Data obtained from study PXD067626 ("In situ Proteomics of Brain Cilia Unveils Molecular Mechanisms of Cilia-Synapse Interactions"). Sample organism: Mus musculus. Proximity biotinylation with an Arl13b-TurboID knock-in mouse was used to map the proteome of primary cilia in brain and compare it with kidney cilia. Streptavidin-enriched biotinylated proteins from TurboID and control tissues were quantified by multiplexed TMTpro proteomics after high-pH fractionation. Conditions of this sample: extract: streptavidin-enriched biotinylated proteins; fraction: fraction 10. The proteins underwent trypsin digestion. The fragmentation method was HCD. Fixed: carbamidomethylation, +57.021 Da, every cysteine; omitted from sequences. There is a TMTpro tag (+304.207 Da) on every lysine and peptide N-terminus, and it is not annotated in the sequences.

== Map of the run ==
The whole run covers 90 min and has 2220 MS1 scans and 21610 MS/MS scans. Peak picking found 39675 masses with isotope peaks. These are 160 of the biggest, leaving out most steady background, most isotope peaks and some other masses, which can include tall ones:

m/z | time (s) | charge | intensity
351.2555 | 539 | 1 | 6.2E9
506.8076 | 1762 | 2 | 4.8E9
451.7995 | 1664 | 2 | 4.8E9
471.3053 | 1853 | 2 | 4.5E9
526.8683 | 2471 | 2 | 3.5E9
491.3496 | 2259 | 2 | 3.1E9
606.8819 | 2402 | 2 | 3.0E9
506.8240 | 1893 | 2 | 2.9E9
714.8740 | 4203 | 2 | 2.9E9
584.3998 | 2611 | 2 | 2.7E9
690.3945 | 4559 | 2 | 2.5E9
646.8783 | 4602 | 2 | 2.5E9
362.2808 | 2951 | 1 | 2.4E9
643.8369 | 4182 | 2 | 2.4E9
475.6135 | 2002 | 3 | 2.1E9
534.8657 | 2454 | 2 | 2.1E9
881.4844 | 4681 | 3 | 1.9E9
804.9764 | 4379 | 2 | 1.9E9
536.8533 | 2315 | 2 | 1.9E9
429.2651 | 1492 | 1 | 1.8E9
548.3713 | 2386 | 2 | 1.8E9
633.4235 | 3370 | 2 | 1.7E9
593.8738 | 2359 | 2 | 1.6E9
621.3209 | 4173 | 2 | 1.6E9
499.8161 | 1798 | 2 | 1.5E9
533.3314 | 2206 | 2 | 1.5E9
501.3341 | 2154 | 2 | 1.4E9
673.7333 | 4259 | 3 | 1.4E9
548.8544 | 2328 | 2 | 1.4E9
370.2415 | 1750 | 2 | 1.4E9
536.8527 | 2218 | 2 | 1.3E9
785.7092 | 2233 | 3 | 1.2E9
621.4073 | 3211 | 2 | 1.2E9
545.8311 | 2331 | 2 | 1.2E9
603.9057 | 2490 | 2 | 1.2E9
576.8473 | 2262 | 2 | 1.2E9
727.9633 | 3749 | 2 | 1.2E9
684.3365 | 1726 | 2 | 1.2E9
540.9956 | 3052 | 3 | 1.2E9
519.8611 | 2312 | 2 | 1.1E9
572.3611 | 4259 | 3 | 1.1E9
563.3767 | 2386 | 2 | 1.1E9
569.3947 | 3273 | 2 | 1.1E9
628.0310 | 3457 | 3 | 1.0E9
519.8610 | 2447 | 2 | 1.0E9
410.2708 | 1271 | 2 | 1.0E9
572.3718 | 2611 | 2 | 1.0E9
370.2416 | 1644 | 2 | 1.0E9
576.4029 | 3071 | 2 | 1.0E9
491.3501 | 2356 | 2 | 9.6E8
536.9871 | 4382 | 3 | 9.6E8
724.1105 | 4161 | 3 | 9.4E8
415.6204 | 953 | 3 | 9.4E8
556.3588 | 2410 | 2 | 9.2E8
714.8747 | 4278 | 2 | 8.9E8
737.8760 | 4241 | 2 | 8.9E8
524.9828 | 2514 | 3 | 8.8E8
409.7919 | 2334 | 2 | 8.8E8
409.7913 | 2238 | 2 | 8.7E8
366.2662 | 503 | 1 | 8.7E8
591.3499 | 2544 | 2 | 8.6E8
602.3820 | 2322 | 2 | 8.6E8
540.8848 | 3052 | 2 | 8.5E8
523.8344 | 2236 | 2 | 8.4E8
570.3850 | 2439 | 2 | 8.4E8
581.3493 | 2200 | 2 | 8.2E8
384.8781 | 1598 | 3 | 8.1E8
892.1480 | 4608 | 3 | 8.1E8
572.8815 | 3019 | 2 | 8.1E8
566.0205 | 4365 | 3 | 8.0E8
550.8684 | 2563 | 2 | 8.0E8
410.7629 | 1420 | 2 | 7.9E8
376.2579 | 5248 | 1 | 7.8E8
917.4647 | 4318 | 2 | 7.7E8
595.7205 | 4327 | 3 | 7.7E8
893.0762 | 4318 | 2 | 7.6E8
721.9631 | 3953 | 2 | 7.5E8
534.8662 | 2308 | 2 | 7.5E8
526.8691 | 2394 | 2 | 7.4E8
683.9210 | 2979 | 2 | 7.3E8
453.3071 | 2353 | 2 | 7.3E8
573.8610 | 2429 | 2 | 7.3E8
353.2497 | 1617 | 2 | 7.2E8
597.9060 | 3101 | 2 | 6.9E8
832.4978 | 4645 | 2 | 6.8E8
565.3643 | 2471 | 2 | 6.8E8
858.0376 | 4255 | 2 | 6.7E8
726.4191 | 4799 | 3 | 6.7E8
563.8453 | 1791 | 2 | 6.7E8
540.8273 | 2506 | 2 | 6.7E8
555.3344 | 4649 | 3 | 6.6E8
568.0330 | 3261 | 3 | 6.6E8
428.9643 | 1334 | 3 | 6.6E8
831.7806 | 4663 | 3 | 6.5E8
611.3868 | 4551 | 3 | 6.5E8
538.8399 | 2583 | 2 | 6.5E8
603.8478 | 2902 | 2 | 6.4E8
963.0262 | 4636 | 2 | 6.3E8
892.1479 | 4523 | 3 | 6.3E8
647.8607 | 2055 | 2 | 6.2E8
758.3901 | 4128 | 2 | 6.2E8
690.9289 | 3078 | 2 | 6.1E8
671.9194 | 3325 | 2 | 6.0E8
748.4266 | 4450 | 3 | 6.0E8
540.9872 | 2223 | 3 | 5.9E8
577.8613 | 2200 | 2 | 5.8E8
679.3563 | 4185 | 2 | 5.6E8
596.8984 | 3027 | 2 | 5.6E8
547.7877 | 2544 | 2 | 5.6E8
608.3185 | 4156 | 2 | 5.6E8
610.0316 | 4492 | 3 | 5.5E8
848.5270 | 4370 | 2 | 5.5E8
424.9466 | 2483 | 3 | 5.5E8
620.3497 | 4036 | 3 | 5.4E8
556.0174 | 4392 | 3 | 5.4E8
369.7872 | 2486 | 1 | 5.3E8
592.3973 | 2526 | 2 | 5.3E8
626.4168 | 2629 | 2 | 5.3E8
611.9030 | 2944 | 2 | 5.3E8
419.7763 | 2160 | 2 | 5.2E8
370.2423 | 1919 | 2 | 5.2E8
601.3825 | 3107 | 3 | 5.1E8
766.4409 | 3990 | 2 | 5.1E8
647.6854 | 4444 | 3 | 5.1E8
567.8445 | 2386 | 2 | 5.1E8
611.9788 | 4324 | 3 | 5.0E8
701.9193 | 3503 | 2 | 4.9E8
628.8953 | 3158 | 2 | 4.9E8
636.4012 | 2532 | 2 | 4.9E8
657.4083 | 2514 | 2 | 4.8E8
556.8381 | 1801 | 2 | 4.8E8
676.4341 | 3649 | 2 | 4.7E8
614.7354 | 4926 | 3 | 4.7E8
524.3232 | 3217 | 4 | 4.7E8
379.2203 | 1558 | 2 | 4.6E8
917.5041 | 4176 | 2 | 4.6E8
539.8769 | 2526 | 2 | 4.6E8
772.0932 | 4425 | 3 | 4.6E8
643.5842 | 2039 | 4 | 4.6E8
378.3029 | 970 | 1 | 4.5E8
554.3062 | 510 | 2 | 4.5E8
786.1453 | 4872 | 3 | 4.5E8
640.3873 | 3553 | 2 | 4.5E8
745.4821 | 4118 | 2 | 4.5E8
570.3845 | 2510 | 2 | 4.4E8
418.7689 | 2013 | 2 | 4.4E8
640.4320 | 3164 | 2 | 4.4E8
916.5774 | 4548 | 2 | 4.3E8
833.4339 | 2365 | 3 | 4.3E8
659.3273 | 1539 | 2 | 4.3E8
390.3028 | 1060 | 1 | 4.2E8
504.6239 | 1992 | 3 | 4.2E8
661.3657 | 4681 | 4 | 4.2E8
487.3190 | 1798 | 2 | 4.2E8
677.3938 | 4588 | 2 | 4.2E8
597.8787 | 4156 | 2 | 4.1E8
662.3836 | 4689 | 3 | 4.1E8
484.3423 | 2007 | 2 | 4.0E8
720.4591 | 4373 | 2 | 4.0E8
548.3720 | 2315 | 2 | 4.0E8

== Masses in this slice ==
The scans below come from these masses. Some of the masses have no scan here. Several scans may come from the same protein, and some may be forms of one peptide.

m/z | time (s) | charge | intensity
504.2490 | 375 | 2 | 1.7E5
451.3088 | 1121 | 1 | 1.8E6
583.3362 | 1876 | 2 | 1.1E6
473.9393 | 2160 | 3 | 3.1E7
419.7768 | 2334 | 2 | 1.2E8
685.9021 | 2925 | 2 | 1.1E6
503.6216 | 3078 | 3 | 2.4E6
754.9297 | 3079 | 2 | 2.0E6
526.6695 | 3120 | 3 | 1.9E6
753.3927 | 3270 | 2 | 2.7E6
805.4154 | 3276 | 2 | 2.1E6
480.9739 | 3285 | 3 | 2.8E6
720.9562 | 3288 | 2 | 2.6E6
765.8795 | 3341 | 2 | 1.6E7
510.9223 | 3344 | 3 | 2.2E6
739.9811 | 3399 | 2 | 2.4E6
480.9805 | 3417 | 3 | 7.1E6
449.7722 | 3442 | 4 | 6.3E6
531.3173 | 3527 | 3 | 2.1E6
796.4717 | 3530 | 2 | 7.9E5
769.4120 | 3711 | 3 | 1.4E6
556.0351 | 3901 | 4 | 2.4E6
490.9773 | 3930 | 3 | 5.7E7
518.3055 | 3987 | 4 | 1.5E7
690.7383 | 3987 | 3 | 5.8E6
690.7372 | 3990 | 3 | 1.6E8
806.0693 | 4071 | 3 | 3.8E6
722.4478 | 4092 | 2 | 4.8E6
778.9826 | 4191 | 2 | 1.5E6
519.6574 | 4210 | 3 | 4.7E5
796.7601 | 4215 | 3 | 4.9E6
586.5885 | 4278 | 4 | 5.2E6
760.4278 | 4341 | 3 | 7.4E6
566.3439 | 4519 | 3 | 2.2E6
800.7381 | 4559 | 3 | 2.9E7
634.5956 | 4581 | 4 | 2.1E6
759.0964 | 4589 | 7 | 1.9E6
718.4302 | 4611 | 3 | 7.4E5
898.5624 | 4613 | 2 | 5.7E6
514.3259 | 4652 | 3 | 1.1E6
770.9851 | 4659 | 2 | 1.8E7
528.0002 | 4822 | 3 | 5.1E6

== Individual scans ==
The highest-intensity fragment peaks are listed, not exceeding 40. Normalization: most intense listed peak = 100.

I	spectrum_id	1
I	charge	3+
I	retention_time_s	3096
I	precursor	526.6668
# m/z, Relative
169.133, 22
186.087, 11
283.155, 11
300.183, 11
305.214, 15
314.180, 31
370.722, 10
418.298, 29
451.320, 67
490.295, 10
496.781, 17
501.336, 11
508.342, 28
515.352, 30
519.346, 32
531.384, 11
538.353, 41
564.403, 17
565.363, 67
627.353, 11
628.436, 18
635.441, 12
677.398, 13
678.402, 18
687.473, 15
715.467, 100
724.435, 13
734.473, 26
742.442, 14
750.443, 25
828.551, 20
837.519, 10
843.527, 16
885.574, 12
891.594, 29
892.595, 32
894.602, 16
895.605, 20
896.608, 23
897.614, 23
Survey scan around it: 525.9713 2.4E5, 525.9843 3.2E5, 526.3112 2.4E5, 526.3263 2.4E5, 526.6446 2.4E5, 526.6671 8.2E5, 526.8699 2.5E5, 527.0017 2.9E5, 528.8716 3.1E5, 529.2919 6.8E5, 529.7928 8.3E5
Peptide candidates:
- ITPVIGQGGK [99%]
Matched peaks: y1 451.320, y2 508.342, y3 565.363, y5 750.443, b1 418.298, b2 519.346, b4 715.467, b5 828.551, b6 885.574, b2-H2O 501.336, a4 687.473, int(GQ) 186.087, whole tag 305.214

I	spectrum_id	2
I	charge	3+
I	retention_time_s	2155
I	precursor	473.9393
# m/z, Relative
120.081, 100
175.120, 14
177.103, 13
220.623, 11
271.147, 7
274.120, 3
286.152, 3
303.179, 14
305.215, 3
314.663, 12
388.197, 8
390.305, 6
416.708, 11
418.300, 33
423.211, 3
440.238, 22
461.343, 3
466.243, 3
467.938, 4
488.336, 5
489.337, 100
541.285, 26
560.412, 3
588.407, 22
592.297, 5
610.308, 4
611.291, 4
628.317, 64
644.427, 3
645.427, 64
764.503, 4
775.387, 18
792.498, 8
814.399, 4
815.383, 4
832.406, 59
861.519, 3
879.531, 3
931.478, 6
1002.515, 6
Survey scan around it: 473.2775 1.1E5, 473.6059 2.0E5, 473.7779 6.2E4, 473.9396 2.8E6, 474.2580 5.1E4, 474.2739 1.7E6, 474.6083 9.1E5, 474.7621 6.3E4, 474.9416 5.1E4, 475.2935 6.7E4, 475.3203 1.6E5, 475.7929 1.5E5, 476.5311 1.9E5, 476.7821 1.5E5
Peptide candidates:
- LAVGFSTHQR [99%]
Matched peaks: y1 175.120, y2 303.179, y3 440.238, y3++ 220.623, y4 541.285, y4++ 271.147, y5 628.317, y5++ 314.663, y6 775.387, y6++ 388.197, y7 832.406, y7++ 416.708, y8 931.478, y8++ 466.243, y9 1002.515, b1 418.300, b2 489.337, b3 588.407, b4 645.427, b5 792.498, b6 879.531, y2-NH3 286.152, y3-NH3 423.211, y5-H2O 610.308, y5-NH3 611.291, y7-H2O 814.399, y7-NH3 815.383, b6-H2O 861.519, a1 390.305, a2 461.343, a3 560.412, a5 764.503, parent-H2O+++ 467.938, Imm-F 120.081, whole tag 305.215

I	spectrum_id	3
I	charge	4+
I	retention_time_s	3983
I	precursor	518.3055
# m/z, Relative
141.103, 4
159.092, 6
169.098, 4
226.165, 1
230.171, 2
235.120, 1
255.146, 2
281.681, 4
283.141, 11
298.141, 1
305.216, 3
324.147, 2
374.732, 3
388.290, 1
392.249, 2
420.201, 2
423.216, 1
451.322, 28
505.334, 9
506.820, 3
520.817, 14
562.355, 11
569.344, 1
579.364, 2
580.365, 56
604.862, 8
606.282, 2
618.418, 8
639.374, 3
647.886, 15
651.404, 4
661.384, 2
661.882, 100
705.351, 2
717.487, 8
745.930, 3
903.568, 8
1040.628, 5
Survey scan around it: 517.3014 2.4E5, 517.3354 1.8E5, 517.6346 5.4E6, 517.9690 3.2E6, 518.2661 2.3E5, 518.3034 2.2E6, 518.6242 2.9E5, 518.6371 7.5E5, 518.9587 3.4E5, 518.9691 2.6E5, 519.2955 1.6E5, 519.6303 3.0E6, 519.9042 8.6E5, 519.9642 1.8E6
Peptide candidates:
- SLIVWHPANPAEK [99%]
Matched peaks: y1 451.322, y1++ 226.165, y2 580.365, y3 651.404, y4++ 374.732, b1 392.249, b2 505.334, b3 618.418, b4 717.487, b5 903.568, b6 1040.628, b6++ 520.817, b7++ 569.344, b8++ 604.862, b9++ 661.882, b11++ 745.930, y2-H2O 562.355, y2-H2O++ 281.681, int(PA-CO) 141.103, int(PA) 169.098, int(HP) 235.120, int(PAN) 283.141, int(PAE) 298.141, int(WH) 324.147, int(HPAN) 420.201, int(VWH) 423.216, Imm-W 159.092, whole tag 305.216

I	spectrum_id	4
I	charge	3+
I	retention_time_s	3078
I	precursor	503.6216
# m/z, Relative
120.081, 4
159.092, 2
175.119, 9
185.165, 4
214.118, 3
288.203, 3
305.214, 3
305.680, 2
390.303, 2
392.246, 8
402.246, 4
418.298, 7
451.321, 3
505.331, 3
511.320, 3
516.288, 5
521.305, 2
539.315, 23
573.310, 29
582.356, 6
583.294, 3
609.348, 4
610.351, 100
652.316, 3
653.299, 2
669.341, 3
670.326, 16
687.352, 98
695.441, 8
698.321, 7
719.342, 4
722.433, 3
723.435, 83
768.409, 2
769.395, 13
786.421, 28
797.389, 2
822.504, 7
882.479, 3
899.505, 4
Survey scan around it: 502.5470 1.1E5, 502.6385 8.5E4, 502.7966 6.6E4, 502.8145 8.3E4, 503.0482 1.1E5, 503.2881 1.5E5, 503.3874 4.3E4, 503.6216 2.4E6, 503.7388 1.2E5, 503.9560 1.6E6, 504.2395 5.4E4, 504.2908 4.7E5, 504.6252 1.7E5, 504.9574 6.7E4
Peptide candidates:
- SFALVNGNNIR [99%]
Matched peaks: y1 175.119, y2 288.203, y3 402.246, y4 516.288, y5 573.310, y6 687.352, y7 786.421, y8 899.505, b1 392.246, b2 539.315, b3 610.351, b4 723.435, b5 822.504, y6-NH3 670.326, y7-NH3 769.395, y8-NH3 882.479, b2-H2O 521.305, a2 511.320, a3 582.356, a4 695.441, int(VN) 214.118, Imm-F 120.081, whole tag 305.214

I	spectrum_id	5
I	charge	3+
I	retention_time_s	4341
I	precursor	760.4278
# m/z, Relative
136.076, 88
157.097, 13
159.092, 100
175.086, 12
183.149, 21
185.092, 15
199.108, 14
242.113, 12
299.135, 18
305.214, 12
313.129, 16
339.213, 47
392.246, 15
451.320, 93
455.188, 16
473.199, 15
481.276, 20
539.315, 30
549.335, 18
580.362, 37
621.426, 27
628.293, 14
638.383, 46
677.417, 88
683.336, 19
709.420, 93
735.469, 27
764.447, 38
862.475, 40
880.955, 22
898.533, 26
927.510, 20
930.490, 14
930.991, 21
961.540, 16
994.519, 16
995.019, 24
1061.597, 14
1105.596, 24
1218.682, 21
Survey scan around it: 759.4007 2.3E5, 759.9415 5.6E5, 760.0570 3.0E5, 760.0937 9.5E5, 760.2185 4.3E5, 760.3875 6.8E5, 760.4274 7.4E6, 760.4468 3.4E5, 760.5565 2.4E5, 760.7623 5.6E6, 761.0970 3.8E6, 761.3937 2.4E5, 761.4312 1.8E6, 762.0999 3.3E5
Peptide candidates:
- PFQGQVSGLYYNGLK [99%]
Matched peaks: y1 451.320, y3 621.426, y4 735.469, y5 898.533, y6 1061.597, b2 549.335, b5 862.475, b6 961.540, b8 1105.596, b9 1218.682, y14-NH3++ 930.991, Imm-Y 136.076, whole tag 305.214

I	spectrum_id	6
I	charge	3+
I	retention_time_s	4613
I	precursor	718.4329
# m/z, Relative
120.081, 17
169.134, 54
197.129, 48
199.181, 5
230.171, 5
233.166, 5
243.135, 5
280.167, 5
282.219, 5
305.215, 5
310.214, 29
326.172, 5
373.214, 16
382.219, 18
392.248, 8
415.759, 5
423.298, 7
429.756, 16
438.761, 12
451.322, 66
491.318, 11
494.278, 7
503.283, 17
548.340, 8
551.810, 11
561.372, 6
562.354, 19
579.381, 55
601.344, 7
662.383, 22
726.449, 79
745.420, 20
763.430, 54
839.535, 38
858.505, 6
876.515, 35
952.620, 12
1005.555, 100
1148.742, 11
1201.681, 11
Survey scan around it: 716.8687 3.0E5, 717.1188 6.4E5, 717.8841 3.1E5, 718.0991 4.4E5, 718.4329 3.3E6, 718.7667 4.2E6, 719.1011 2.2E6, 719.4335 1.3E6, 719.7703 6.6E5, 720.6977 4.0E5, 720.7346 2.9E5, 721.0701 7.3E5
Peptide candidates:
- SVGNTIEPVILFQK [99%]
Matched peaks: y1 451.322, y2 579.381, y3 726.449, y4 839.535, y5 952.620, y7 1148.742, b1 392.248, b2 491.318, b3 548.340, b4 662.383, b5 763.430, b6 876.515, b7 1005.555, b9 1201.681, y2-H2O 561.372, y2-NH3 562.354, b5-H2O 745.420, b6-H2O 858.505, int(PV-CO) 169.134, int(PV) 197.129, int(IE) 243.135, int(PVI) 310.214, int(EPV) 326.172, int(PVIL) 423.298, Imm-F 120.081, whole tag 305.215

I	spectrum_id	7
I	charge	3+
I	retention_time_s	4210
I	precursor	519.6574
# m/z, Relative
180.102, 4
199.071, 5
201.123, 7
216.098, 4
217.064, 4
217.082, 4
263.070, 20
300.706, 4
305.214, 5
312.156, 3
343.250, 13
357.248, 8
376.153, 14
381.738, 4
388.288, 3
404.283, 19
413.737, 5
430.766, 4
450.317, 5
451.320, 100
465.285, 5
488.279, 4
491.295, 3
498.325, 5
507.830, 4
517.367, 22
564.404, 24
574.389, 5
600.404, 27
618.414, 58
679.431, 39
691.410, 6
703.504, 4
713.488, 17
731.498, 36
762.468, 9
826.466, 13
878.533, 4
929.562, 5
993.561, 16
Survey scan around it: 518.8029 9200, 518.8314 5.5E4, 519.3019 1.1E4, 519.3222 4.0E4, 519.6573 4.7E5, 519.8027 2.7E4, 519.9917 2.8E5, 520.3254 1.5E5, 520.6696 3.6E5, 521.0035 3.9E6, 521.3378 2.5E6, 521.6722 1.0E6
Peptide candidates:
- VLTIM[Oxidation]DIK [99%]
Matched peaks: y1 451.320, y2 564.404, y3 679.431, y4 826.466, y4++ 413.737, b1 404.283, b2 517.367, b3 618.414, b4 731.498, b5 878.533, b6 993.561, y4-CH4SO 762.468, y4-CH4SO++ 381.738, b3-H2O 600.404, b4-H2O 713.488, b6-CH4SO 929.562, a4 703.504, parent-CH4SO+++ 498.325, int(M[Oxidation]D) 263.070, int(IM[Oxidation]D) 376.153, whole tag 305.214

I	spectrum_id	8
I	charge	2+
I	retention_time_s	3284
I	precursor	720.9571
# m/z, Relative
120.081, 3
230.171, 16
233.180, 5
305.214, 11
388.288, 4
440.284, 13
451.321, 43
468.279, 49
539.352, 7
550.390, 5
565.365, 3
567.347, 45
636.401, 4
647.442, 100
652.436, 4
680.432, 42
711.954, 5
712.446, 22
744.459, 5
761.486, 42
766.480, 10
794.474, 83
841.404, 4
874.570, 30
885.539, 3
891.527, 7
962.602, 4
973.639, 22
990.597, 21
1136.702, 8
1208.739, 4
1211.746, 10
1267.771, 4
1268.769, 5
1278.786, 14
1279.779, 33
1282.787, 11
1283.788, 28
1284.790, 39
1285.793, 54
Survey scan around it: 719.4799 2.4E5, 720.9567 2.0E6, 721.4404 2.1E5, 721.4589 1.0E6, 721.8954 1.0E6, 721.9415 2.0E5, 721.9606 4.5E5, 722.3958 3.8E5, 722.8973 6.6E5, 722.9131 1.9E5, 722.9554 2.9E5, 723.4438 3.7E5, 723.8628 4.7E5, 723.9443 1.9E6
Peptide candidates:
- YVLNPVK [99%]
Matched peaks: y1 451.321, y2 550.390, y3 647.442, y4 761.486, y5 874.570, y6 973.639, b1 468.279, b2 567.347, b3 680.432, b4 794.474, b5 891.527, b6 990.597, y4-NH3 744.459, a1 440.284, a2 539.352, a3 652.436, a4 766.480, a6 962.602, parent-H2O++ 711.954, parent-NH3++ 712.446, whole tag 305.214

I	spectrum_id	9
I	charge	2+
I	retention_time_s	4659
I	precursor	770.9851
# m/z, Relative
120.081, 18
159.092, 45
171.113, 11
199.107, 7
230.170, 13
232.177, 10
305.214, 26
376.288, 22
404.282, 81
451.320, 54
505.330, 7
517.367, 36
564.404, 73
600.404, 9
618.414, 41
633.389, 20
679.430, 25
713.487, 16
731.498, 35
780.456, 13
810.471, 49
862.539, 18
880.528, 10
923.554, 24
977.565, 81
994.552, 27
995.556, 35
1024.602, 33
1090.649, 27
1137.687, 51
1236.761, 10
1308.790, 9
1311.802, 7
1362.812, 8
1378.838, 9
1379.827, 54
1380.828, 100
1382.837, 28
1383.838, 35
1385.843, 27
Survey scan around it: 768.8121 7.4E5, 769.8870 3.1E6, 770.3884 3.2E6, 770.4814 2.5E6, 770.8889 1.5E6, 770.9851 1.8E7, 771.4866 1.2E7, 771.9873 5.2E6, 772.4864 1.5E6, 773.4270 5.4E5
Relative to scan 7, this peptide measures about 15.99 Da lighter. Shared peaks include scan 7's b1, b2, b3, b4, y1, y2 and y3. Shifted by that mass: that scan's b5 to 862.539, b6 to 977.565, y4 to 810.471.
Peptide candidates:
- VLTIMDIK [99%]
Matched peaks: y1 451.320, y2 564.404, y3 679.430, y4 810.471, y5 923.554, y6 1024.602, y7 1137.687, b1 404.282, b2 517.367, b3 618.414, b4 731.498, b5 862.539, b6 977.565, b7 1090.649, b3-H2O 600.404, b4-H2O 713.487, a1 376.288, whole tag 305.214

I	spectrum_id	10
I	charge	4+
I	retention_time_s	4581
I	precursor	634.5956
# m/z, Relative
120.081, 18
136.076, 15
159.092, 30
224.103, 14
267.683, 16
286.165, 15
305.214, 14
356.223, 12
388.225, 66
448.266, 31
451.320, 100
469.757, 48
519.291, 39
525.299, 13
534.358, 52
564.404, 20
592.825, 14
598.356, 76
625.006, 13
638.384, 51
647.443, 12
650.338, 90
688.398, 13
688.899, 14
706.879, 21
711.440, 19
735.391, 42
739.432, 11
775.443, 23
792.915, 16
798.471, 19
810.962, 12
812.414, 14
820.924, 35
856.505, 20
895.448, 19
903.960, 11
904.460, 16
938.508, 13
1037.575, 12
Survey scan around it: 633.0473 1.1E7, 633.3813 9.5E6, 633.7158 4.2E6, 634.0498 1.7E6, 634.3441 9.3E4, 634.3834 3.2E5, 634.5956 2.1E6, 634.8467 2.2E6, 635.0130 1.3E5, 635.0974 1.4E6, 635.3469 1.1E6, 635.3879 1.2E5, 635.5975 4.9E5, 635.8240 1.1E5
Peptide candidates:
- GYIHYVFDLGNGPSLM[Oxidation]K [99%]
Matched peaks: y1 451.320, y2 598.356, y3 711.440, y3++ 356.223, y4 798.471, y5++ 448.266, b2 525.299, b3 638.384, b4 775.443, b4++ 388.225, b5 938.508, b5++ 469.757, b6 1037.575, b6++ 519.291, b7++ 592.825, b8++ 650.338, b9++ 706.879, b10++ 735.391, b12++ 820.924, y2-CH4SO 534.358, y3-CH4SO 647.443, b12-NH3++ 812.414, b14-H2O++ 903.960, b14-NH3++ 904.460, Imm-F 120.081, Imm-Y 136.076, whole tag 305.214

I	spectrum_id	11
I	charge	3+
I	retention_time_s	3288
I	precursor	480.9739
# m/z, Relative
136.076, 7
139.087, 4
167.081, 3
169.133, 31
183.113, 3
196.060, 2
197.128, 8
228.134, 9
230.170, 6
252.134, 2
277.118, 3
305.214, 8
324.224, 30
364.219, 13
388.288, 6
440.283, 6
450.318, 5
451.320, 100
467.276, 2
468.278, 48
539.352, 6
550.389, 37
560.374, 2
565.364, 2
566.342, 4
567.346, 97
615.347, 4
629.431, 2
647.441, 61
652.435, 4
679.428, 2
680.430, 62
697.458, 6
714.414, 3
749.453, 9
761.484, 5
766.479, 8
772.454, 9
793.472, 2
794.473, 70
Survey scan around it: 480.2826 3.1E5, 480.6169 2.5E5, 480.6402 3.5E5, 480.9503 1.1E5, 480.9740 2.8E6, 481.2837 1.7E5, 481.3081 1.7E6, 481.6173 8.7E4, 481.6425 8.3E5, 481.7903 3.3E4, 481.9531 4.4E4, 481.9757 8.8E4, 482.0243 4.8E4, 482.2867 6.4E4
The same neutral mass as scan 8, in a different charge state and at about the same time. Recurring here: that scan's b1, b2, b3, b4, y1, y2, y3 and y4.
Peptide candidates:
- YVLNPVK [99%]
Matched peaks: y1 451.320, y2 550.389, y3 647.441, y3++ 324.224, y4 761.484, b1 468.278, b2 567.346, b3 680.430, b4 794.473, y3-H2O 629.431, a1 440.283, a2 539.352, a3 652.435, a4 766.479, int(PV-CO) 169.133, int(PV) 197.128, int(LN) 228.134, Imm-Y 136.076, whole tag 305.214

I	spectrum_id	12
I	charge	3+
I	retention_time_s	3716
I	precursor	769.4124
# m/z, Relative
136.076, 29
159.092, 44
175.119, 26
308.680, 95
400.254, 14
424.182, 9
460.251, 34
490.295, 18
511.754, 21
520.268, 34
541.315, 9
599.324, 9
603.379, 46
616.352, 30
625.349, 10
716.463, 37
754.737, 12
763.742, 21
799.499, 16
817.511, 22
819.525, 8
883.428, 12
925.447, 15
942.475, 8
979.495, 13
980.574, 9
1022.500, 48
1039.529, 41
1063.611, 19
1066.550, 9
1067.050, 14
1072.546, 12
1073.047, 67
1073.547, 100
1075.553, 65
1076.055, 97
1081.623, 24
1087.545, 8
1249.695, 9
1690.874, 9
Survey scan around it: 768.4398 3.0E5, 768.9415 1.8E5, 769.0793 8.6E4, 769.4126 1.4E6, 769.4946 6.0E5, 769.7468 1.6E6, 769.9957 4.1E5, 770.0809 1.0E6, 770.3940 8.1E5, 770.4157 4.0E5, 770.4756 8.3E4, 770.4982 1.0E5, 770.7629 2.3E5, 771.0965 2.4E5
Peptide candidates:
- GGALITYTWPPNDRPSTR [99%]
Matched peaks: y1 175.119, y4 460.251, y5 616.352, y5++ 308.680, y8 942.475, y9 1039.529, y9++ 520.268, b3 490.295, b4 603.379, b5 716.463, b6 817.511, b7 980.574, b8 1081.623, b13 1690.874, b17++ 1066.550, y5-NH3 599.324, y8-NH3 925.447, y9-NH3 1022.500, y9-NH3++ 511.754, b6-H2O 799.499, b8-H2O 1063.611, b9-H2O 1249.695, parent-NH3+++ 763.742, int(PPND) 424.182, Imm-Y 136.076, Imm-W 159.092, b17++ iso1 1067.050

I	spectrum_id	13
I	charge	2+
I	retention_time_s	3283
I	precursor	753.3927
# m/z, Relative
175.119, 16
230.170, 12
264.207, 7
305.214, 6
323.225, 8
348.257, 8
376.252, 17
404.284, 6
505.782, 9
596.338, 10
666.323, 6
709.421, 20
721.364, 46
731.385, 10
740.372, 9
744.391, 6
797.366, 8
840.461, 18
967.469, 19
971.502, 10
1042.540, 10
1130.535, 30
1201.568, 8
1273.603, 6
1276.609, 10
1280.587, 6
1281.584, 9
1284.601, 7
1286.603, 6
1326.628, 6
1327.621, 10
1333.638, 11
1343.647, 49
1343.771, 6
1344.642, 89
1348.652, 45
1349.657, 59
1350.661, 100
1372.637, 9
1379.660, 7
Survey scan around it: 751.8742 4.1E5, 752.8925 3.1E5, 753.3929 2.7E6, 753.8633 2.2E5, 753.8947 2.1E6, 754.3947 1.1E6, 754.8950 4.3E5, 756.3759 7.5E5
Peptide candidates:
- AYGLMMATTSR [99%]
Matched peaks: y1 175.119, y6 666.323, y7 797.366, y9 967.469, y10 1130.535, b1 376.252, b3 596.338, b4 709.421, b5 840.461, b6 971.502, b7 1042.540, a1 348.257, parent-H2O++ 744.391, whole tag 305.214

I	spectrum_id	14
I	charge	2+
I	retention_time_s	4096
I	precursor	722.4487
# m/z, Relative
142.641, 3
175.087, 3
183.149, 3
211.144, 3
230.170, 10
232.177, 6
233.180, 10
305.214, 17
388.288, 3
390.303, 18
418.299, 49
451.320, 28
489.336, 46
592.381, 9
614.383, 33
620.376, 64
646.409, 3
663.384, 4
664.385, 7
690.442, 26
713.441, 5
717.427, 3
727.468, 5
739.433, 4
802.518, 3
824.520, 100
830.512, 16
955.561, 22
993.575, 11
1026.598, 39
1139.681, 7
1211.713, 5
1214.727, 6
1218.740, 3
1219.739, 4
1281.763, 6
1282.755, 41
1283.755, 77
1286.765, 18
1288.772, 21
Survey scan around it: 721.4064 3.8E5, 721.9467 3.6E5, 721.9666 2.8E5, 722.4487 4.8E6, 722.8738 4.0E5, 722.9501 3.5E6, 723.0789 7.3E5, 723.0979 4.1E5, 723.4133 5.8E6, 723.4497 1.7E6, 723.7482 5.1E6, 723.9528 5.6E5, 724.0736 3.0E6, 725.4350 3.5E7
Peptide candidates:
- IAMPIYK [99%]
Matched peaks: y1 451.320, y2 614.383, y3 727.468, y4 824.520, y5 955.561, y6 1026.598, b1 418.299, b2 489.336, b3 620.376, b4 717.427, b5 830.512, b6 993.575, a1 390.303, a3 592.381, a5 802.518, parent-H2O++ 713.441, int(PI-CO) 183.149, int(PI) 211.144, whole tag 305.214

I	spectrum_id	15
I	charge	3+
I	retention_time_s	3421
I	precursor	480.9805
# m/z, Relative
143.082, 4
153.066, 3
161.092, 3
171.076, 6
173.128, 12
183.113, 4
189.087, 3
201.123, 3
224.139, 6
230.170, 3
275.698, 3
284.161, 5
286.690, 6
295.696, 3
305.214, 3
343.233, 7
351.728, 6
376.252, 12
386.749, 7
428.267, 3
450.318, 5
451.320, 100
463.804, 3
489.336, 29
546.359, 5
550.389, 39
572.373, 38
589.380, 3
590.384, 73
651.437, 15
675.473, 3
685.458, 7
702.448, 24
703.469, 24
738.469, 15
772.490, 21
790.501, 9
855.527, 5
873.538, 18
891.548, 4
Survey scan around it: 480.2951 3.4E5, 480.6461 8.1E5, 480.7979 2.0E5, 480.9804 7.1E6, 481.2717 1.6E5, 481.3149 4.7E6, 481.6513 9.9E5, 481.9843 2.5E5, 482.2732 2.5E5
Peptide candidates:
- ALTLSTVK [99%]
Matched peaks: y1 451.320, y2 550.389, y2++ 275.698, y3 651.437, y4 738.469, b1 376.252, b2 489.336, b3 590.384, b4 703.469, b5 790.501, b6 891.548, b3-H2O 572.373, b4-H2O 685.458, b5-H2O 772.490, b6-H2O 873.538, a4 675.473, int(ST-CO) 161.092, int(ST-H2O) 171.076, int(LS-CO) 173.128, int(LS-H2O) 183.113, int(ST) 189.087, int(LS) 201.123, whole tag 305.214

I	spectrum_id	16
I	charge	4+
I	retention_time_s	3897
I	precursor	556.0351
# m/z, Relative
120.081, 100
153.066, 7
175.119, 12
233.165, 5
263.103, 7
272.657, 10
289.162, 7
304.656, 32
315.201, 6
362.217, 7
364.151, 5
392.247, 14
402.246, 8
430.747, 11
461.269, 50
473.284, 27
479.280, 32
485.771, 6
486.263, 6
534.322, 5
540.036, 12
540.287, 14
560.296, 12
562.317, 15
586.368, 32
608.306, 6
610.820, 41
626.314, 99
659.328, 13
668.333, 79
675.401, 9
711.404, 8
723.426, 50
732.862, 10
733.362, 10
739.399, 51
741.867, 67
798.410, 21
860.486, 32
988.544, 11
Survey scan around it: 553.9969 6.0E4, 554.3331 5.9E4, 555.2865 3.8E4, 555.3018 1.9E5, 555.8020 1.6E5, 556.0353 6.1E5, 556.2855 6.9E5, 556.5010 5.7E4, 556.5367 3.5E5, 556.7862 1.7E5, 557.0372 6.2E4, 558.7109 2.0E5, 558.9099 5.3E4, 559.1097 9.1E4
Peptide candidates:
- SSM[Oxidation]LFDTMQHHLALNR [99%]
Matched peaks: y1 175.119, y2 289.162, y3 402.246, y4 473.284, y5 586.368, y6 723.426, y6++ 362.217, y7 860.486, y7++ 430.747, y8 988.544, y9++ 560.296, y10++ 610.820, y11++ 668.333, y12++ 741.867, y13++ 798.410, b1 392.247, b2 479.280, b3 626.314, b4 739.399, y8-NH3++ 486.263, y11-H2O++ 659.328, y12-H2O++ 732.862, b2-H2O 461.269, b3-CH4SO 562.317, b3-H2O 608.306, b4-CH4SO 675.401, a4 711.404, parent-CH4SO++++ 540.036, int(FD) 263.103, int(FDT) 364.151, Imm-F 120.081, parent-CH4SO++++ iso1 540.287, y12-H2O++ iso1 733.362

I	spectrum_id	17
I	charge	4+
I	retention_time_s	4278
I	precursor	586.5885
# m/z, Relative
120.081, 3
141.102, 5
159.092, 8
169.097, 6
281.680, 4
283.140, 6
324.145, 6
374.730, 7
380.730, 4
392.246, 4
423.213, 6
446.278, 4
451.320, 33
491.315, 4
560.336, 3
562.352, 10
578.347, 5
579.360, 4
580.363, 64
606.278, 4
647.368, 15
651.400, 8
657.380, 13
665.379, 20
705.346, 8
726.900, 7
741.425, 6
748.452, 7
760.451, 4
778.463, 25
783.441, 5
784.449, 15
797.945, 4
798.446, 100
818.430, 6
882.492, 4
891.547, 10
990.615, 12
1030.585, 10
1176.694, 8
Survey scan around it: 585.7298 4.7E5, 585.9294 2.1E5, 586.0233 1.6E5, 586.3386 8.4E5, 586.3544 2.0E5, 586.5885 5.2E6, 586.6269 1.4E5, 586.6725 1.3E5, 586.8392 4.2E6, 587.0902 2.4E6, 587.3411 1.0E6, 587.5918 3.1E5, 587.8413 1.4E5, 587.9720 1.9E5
Relative to scan 3, this peptide measures about 273.13 Da heavier. The peaks in common include that scan's b1, y1, y2, y3 and y4++. Moved by the same mass, divided by the ion's charge: that scan's b2 to 778.463 (b5 here), b3 to 891.547 (b6 here), b4 to 990.615 (b7 here), b5 to 1176.694 (b8 here), b6++ to 657.380 (b9++ here).
Peptide candidates:
- SVSSLIVWHPANPAEK [99%]
Matched peaks: y1 451.320, y2 580.363, y3 651.400, y4 748.452, y4++ 374.730, y7 1030.585, y10++ 726.900, y11++ 783.441, b1 392.246, b2 491.315, b3 578.347, b4 665.379, b5 778.463, b6 891.547, b7 990.615, b8 1176.694, b9++ 657.380, b11++ 741.425, b12++ 798.446, b14++ 882.492, y2-H2O 562.352, y2-H2O++ 281.680, b4-H2O 647.368, b5-H2O 760.451, int(PA-CO) 141.102, int(PA) 169.097, int(PAN) 283.140, int(WH) 324.145, int(VWH) 423.213, Imm-W 159.092

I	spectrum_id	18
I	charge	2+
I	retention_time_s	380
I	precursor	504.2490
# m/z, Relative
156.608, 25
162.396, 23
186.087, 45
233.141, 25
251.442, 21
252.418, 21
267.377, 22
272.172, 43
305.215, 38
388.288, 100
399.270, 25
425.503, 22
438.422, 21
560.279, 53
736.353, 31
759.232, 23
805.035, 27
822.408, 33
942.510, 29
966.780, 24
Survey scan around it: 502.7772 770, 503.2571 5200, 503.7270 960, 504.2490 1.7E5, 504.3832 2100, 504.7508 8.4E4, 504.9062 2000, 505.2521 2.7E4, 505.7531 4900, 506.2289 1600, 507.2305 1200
Peptide candidates: no peptide assigned

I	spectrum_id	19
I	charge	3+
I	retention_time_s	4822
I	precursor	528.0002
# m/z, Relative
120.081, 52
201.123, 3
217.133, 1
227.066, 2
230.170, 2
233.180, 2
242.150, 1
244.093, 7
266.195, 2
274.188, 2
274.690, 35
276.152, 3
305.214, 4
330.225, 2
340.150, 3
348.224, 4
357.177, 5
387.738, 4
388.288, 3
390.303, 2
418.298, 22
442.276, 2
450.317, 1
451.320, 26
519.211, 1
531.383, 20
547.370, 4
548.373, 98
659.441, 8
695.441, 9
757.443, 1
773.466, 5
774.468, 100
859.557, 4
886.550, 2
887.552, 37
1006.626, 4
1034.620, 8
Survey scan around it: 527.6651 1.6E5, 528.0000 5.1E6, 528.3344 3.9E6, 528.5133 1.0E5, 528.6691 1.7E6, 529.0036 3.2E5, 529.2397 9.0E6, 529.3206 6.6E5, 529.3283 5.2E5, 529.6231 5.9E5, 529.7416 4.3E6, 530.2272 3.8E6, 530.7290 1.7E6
Peptide candidates:
- LLQDLFPK [99%]
Matched peaks: y1 451.320, y2 548.373, y2++ 274.690, y3 695.441, y3++ 348.224, b1 418.298, b2 531.383, b3 659.441, b4 774.468, b5 887.552, b6 1034.620, b4-NH3 757.443, a1 390.303, a5 859.557, a6 1006.626, int(LQ) 242.150, int(QD) 244.093, int(LQD) 357.177, Imm-F 120.081, whole tag 305.214

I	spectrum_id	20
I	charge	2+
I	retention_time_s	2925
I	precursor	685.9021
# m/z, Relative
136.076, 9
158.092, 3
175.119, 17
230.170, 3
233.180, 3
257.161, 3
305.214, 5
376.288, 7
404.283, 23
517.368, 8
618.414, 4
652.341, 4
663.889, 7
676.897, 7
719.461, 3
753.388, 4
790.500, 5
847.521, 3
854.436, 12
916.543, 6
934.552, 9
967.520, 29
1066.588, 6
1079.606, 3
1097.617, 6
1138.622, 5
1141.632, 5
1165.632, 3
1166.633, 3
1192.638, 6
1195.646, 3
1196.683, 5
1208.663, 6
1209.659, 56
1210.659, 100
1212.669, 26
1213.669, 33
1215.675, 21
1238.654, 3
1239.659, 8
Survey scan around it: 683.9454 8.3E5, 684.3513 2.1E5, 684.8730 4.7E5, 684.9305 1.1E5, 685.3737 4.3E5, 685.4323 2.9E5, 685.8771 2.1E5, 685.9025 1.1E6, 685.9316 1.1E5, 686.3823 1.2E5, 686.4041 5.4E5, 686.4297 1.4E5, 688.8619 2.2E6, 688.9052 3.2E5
Peptide candidates:
- VLTTAGSYVR [99%]
Matched peaks: y1 175.119, y6 652.341, y7 753.388, y8 854.436, y9 967.520, b1 404.283, b2 517.368, b3 618.414, b4 719.461, b5 790.500, b6 847.521, b7 934.552, b8 1097.617, b9 1196.683, y1-NH3 158.092, y2-NH3 257.161, b7-H2O 916.543, b8-H2O 1079.606, a1 376.288, parent-H2O++ 676.897, Imm-Y 136.076, whole tag 305.214

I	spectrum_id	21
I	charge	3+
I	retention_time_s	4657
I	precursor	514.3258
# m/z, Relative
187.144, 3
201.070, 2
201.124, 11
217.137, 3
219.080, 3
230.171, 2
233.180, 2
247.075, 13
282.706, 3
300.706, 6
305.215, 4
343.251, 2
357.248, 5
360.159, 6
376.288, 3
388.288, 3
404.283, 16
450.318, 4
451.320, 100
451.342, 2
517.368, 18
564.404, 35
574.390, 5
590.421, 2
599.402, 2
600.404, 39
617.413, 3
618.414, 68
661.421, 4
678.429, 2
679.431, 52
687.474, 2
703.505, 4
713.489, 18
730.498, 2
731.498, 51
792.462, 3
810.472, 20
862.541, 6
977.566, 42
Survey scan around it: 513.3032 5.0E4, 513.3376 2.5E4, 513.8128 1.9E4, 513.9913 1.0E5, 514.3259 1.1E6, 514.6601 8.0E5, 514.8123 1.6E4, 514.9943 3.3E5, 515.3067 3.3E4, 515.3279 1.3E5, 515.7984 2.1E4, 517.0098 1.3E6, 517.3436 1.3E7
The same neutral mass as scan 9, at another charge and at about the same time. Recurring here: scan 9's b3, b4, b5, b6, y1, y2, y3 and y4.
Peptide candidates:
- VLTIMDIK [99%]
Matched peaks: y1 451.320, y2 564.404, y2++ 282.706, y3 679.431, y4 810.472, b1 404.283, b2 517.368, b3 618.414, b4 731.498, b5 862.541, b6 977.566, y3-H2O 661.421, y4-H2O 792.462, b3-H2O 600.404, b4-H2O 713.489, a1 376.288, a3 590.421, a4 703.505, int(MD-CO) 219.080, int(MD) 247.075, int(IMD) 360.159, whole tag 305.215

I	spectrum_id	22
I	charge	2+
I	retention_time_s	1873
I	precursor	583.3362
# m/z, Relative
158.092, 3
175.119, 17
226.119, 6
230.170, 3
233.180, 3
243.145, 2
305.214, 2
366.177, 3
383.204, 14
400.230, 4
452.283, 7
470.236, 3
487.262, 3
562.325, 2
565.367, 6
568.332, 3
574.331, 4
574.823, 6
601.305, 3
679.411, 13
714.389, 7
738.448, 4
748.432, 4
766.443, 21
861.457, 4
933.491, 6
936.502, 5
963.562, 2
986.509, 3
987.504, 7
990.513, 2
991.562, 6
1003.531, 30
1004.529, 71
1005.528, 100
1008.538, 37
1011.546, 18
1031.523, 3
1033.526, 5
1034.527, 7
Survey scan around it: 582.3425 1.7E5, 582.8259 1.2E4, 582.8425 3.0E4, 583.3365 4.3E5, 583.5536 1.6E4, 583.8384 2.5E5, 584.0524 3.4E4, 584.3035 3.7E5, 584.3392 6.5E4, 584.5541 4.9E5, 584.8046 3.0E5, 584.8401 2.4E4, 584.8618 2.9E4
Peptide candidates:
- FLNSPQR [99%]
Matched peaks: y1 175.119, y3 400.230, y4 487.262, y5 601.305, y6 714.389, b1 452.283, b2 565.367, b3 679.411, b4 766.443, b6 991.562, y1-NH3 158.092, y3-NH3 383.204, y4-NH3 470.236, b4-H2O 748.432, a4 738.448, a6 963.562, parent-H2O++ 574.331, parent-NH3++ 574.823, whole tag 305.214

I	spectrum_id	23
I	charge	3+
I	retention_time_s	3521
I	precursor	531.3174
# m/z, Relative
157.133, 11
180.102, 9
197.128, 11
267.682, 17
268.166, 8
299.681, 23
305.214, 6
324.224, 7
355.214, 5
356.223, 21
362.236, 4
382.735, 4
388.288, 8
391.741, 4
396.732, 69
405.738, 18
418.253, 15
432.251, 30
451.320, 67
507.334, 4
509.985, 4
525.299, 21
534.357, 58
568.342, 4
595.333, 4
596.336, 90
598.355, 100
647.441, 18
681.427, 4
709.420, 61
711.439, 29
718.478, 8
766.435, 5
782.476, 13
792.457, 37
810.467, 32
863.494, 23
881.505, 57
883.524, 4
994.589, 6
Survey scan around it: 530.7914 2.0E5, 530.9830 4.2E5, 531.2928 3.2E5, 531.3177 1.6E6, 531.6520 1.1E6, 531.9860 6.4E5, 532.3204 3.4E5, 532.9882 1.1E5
Peptide candidates:
- GYALTAIM[Oxidation]K [95%]
Matched peaks: y1 451.320, y2 598.355, y2++ 299.681, y3 711.439, y3++ 356.223, y4 782.476, y4++ 391.741, y5 883.524, b1 362.236, b2 525.299, b3 596.336, b4 709.420, b5 810.467, b6 881.505, b7 994.589, y2-CH4SO 534.357, y2-CH4SO++ 267.682, y3-CH4SO 647.441, y3-CH4SO++ 324.224, y4-CH4SO 718.478, b5-H2O 792.457, b6-H2O 863.494, a3 568.342, a4 681.427, parent-CH4SO+++ 509.985, whole tag 305.214

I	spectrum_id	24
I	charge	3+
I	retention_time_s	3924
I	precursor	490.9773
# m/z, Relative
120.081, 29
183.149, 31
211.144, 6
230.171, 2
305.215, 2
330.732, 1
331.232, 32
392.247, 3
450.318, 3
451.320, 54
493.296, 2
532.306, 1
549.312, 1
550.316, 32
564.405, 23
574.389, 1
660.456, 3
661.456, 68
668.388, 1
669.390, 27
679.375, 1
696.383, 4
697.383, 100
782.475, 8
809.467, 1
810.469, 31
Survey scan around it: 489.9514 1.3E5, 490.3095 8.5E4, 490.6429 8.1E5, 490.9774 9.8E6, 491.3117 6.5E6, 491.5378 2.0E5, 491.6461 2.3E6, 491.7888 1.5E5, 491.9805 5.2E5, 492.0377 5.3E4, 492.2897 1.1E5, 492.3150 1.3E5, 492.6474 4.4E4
Peptide candidates:
- STGFIPIK [99%]
Matched peaks: y1 451.320, y2 564.405, y3 661.456, y3++ 331.232, b1 392.247, b2 493.296, b3 550.316, b4 697.383, b5 810.469, b3-H2O 532.306, b4-H2O 679.375, a4 669.390, a5 782.475, int(IP-CO) 183.149, int(IP) 211.144, Imm-F 120.081, whole tag 305.215

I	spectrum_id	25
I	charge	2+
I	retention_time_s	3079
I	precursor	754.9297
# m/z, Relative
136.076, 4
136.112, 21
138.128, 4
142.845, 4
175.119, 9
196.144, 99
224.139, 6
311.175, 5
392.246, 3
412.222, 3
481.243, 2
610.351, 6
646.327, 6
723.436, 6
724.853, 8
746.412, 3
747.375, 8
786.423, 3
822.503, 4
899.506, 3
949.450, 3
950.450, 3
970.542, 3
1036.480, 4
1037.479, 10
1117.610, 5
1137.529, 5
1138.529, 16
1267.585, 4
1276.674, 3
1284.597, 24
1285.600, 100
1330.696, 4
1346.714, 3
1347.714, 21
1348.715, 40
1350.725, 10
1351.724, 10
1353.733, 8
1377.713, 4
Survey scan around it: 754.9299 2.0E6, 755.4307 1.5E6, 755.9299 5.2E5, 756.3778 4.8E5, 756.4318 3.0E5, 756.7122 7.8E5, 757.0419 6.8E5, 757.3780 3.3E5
Same neutral mass as scan 4, in a different charge state and at about the same time. Recurring here: scan 4's b1, b3, b4, b5, y1, y7 and y8.
Peptide candidates:
- SFALVNGNNIR [90%]
Matched peaks: y1 175.119, y7 786.423, y8 899.506, y9 970.542, y10 1117.610, b1 392.246, b3 610.351, b4 723.436, b5 822.503, parent-NH3++ 746.412

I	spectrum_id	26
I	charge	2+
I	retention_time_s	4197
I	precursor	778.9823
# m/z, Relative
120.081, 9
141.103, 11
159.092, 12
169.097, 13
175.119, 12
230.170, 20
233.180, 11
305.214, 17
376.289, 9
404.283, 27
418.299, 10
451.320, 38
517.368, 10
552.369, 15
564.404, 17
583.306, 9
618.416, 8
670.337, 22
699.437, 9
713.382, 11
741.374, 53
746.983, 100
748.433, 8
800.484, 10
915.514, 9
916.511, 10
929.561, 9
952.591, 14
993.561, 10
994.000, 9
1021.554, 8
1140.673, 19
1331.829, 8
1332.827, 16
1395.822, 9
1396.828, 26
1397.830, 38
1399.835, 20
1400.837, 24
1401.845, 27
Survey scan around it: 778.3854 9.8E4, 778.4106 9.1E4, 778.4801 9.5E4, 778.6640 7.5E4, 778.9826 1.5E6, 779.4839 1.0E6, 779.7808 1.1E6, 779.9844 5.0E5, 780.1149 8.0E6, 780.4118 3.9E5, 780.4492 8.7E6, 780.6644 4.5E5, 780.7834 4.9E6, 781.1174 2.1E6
Same neutral mass as scan 7, at another charge and at about the same time. Recurring here: that scan's b1, b2, b3, b6, y1 and y2.
Peptide candidates:
- VLTIM[Oxidation]DIK [99%]
Matched peaks: y1 451.320, y2 564.404, b1 404.283, b2 517.368, b3 618.416, b6 993.561, b6-CH4SO 929.561, a1 376.289, parent-CH4SO++ 746.983, whole tag 305.214

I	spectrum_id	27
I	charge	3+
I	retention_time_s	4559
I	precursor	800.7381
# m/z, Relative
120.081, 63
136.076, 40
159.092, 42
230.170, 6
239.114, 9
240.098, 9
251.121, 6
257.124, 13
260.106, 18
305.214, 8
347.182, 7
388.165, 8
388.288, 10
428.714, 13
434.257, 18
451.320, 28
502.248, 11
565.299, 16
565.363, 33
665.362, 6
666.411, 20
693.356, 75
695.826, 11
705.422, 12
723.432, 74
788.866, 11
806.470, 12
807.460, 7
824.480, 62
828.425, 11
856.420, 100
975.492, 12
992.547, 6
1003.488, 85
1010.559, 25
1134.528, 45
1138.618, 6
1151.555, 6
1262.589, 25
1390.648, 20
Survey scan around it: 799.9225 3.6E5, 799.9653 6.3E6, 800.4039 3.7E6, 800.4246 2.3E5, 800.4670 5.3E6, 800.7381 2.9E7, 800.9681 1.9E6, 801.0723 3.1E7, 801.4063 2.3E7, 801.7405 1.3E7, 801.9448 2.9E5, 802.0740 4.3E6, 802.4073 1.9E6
Peptide candidates:
- EMQYFMQQWTGTNK [99%]
Matched peaks: y1 451.320, y2 565.363, y3 666.411, y4 723.432, y5 824.480, y6 1010.559, y7 1138.618, b1 434.257, b2 565.299, b3 693.356, b4 856.420, b5 1003.488, b6 1134.528, b7 1262.589, b8 1390.648, y4-H2O 705.422, y5-H2O 806.470, y5-NH3 807.460, y6-H2O 992.547, a3 665.362, a4 828.425, a5 975.492, int(QQ) 257.124, int(MQ) 260.106, int(MQQ) 388.165, Imm-F 120.081, Imm-Y 136.076, Imm-W 159.092, whole tag 305.214

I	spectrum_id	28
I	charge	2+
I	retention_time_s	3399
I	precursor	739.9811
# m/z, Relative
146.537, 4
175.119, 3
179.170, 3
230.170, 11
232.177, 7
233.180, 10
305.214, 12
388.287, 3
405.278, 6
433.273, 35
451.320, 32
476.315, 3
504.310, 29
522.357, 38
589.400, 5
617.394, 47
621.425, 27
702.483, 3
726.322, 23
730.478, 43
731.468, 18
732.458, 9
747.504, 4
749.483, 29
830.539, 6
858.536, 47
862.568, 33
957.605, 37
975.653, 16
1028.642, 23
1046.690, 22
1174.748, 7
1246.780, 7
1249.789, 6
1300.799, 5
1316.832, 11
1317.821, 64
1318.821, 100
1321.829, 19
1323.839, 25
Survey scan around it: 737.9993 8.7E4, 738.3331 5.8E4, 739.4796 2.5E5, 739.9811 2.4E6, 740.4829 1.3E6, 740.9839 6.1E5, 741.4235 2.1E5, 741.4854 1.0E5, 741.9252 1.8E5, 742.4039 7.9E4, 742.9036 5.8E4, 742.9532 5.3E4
Peptide candidates:
- QALLQVAK [99%]
Matched peaks: y1 451.320, y2 522.357, y3 621.425, y4 749.483, y5 862.568, y6 975.653, y7 1046.690, b1 433.273, b2 504.310, b3 617.394, b4 730.478, b5 858.536, b6 957.605, b7 1028.642, y4-NH3 732.458, a1 405.278, a2 476.315, a3 589.400, a4 702.483, a5 830.539, parent-NH3++ 731.468, whole tag 305.214

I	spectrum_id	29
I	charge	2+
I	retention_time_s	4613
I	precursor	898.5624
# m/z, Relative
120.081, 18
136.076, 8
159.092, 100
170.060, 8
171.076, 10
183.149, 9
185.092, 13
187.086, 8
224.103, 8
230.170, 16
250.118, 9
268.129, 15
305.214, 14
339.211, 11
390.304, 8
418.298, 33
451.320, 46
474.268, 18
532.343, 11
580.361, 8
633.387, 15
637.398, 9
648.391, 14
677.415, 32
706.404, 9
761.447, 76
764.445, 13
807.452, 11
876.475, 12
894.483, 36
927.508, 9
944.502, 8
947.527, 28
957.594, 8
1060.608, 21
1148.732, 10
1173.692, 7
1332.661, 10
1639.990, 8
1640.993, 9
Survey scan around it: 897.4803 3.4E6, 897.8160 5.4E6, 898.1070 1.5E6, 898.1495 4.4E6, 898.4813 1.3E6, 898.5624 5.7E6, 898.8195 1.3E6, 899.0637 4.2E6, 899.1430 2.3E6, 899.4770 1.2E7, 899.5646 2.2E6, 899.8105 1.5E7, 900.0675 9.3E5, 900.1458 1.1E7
Peptide candidates:
- TIEPVILFQK [45%]
- other [55%]
Matched peaks: y1 451.320, y7 1148.732, b3 648.391, b6 957.594, Imm-F 120.081, whole tag 305.214

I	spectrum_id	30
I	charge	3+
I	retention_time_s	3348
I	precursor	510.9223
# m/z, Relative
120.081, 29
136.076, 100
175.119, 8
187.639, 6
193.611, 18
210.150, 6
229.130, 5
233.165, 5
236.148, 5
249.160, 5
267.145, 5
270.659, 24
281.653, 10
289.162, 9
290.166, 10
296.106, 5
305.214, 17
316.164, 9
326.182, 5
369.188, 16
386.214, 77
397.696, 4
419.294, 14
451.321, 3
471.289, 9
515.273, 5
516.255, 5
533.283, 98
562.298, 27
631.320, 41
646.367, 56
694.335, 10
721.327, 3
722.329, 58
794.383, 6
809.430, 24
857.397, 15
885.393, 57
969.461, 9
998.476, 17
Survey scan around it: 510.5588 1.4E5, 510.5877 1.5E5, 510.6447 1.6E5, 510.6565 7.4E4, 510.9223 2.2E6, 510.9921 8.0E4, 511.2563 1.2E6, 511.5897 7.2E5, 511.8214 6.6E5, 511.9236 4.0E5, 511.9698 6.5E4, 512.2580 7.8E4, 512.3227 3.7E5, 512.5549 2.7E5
Peptide candidates:
- PCCYIFPGGR [99%]
Matched peaks: y1 175.119, y3 289.162, y4 386.214, y4++ 193.611, y5 533.283, y5++ 267.145, y6 646.367, y7 809.430, y8 969.461, b2 562.298, b3 722.329, b4 885.393, b5 998.476, y4-NH3 369.188, y5-NH3 516.255, a3 694.335, a4 857.397, Imm-F 120.081, Imm-Y 136.076, whole tag 305.214

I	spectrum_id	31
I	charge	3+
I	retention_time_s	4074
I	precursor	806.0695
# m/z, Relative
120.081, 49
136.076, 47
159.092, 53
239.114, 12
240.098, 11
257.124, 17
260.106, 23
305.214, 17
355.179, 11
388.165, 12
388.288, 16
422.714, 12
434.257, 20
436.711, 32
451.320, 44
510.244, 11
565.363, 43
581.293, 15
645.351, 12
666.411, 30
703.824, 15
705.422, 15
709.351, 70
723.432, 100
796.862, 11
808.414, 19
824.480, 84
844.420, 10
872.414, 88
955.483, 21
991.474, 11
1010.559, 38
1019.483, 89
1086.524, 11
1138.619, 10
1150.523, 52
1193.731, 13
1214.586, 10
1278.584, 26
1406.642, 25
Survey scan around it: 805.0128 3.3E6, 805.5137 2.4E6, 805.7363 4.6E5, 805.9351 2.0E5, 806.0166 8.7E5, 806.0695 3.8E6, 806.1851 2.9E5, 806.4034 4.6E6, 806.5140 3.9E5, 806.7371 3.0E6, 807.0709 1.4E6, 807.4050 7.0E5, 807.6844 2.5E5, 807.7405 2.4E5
Relative to scan 27, the neutral mass is about 15.99 Da heavier. Recurring here: scan 27's b1, y1, y2, y3, y4, y5, y6 and y7. Moved by the same mass: scan 27's b2 to 581.293, b3 to 709.351, b4 to 872.414, b5 to 1019.483, b6 to 1150.523.
Peptide candidates:
- EM[Oxidation]QYFMQQWTGTNK [99%]
Matched peaks: y1 451.320, y2 565.363, y3 666.411, y4 723.432, y5 824.480, y6 1010.559, y7 1138.619, b1 434.257, b2 581.293, b3 709.351, b4 872.414, b5 1019.483, b6 1150.523, b7 1278.584, b8 1406.642, y4-H2O 705.422, b3-CH4SO 645.351, b4-CH4SO 808.414, b5-CH4SO 955.483, b6-CH4SO 1086.524, b7-CH4SO 1214.586, a4 844.420, int(QQ) 257.124, int(MQ) 260.106, int(MQQ) 388.165, Imm-F 120.081, Imm-Y 136.076, Imm-W 159.092, whole tag 305.214

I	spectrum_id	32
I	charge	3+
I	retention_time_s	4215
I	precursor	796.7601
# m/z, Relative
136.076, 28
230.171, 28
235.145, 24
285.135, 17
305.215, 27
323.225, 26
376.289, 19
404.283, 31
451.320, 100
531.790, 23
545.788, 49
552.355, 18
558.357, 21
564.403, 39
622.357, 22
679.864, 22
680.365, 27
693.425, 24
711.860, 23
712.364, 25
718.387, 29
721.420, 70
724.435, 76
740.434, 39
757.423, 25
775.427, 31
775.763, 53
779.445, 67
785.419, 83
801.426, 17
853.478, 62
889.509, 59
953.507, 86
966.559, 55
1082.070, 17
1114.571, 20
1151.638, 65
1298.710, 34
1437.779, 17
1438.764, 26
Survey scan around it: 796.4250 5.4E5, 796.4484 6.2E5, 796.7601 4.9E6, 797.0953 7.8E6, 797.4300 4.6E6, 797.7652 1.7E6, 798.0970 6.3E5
Peptide candidates:
- M[Oxidation]LGYPAHFGQLECLK [99%]
Matched peaks: y1 451.320, y2 564.403, y3 724.435, y4 853.478, y5 966.559, y7 1151.638, y8 1298.710, y9++ 718.387, b3 622.357, b4 785.419, b6 953.507, b7++ 545.788, b10++ 711.860, b3-CH4SO 558.357, b4-CH4SO 721.420, b6-CH4SO 889.509, a4 757.423, parent-CH4SO+++ 775.427, int(HF) 285.135, Imm-Y 136.076, whole tag 305.215, b10++ iso1 712.364, parent-CH4SO+++ iso1 775.763

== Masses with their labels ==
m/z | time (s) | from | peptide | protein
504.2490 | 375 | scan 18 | unknown | -
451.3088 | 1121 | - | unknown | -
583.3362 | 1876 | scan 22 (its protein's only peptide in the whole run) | FLNSPQR | Camta2 (rests on one peptide)
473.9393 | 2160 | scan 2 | LAVGFSTHQR | Nrxn2
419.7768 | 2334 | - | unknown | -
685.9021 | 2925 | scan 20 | VLTTAGSYVR | Ap1g1
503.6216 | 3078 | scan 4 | SFALVNGNNIR | Ap1g1
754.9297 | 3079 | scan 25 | SFALVNGNNIR | Ap1g1
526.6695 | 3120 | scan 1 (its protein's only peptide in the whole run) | ITPVIGQGGK | Pde8b (rests on one peptide)
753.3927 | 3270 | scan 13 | AYGLMMATTSR | Nrxn2
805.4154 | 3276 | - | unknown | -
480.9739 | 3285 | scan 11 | YVLNPVK | Map1b (or a close relative)
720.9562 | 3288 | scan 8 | YVLNPVK | Map1b (or a close relative)
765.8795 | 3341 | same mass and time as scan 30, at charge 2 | PCCYIFPGGR | Map1b (or a close relative)
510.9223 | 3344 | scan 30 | PCCYIFPGGR | Map1b (or a close relative)
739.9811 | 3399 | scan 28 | QALLQVAK | Pde2a
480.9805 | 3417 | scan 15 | ALTLSTVK | Nrxn2
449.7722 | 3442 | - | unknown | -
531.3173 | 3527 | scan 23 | GYALTAIM[Oxidation]K | Ap1g1 (or a close relative)
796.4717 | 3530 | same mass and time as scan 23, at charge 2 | GYALTAIM[Oxidation]K | Ap1g1 (or a close relative)
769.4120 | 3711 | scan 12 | GGALITYTWPPNDRPSTR | Nrxn2
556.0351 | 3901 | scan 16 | SSM[Oxidation]LFDTMQHHLALNR | Map1b
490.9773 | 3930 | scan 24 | STGFIPIK | Map1b
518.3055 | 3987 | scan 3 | SLIVWHPANPAEK | Map1b
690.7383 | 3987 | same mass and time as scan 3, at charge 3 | SLIVWHPANPAEK | Map1b
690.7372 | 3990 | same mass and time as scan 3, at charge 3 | SLIVWHPANPAEK | Map1b
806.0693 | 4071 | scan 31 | EM[Oxidation]QYFMQQWTGTNK | Map1b
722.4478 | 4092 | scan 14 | IAMPIYK | Pde2a
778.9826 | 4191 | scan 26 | VLTIM[Oxidation]DIK | Ap1g1
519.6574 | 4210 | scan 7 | VLTIM[Oxidation]DIK | Ap1g1
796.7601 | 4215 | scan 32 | M[Oxidation]LGYPAHFGQLECLK | Ap1g1
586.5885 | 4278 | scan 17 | SVSSLIVWHPANPAEK | Map1b
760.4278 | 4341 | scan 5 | PFQGQVSGLYYNGLK | Nrxn2
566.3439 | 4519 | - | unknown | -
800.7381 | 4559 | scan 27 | EMQYFMQQWTGTNK | Map1b
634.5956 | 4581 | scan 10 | GYIHYVFDLGNGPSLM[Oxidation]K | Nrxn2
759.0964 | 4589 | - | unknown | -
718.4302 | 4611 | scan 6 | SVGNTIEPVILFQK | Map1b
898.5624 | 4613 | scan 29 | TIEPVILFQK (only a guess) | Map1b, if the peptide is right
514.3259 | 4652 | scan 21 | VLTIMDIK | Ap1g1
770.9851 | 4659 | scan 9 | VLTIMDIK | Ap1g1
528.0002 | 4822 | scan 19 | LLQDLFPK | Pde2a

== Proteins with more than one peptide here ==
- Scans 2, 5, 10, 12, 13 and 15: 6 peptides of Neurexin-2 (Nrxn2, E9Q7X7). These scans cover residues 163-170, 765-775, 973-989, 1144-1161, 1165-1174 and 1305-1319 of its 1710 residues.
- Scans 3, 6, 8, 11, 16, 17, 24, 27, 30 and 31: 8 peptides of Microtubule-associated protein 1B (Map1b, P14873). These scans cover residues 260-269, 401-414, 423-429, 433-446, 468-483, 1457-1464 and 1830-1845 of its 2464 residues. 2 of the peptides could also come from a close relative. Scan 29 may belong here too.
- Scans 4, 7, 9, 20, 21, 23, 25, 26 and 32: 5 peptides of AP-1 complex subunit gamma-1 (Ap1g1, P22892). These scans cover residues 58-72, 293-300, 369-379, 425-434 and 524-532 of its 822 residues. 1 of the peptides could also come from a close relative.
- Scans 14, 19 and 28: 3 peptides of cGMP-dependent 3',5'-cyclic phosphodiesterase (Pde2a, Q922S4). These scans cover residues 393-400 and 865-879 of its 939 residues.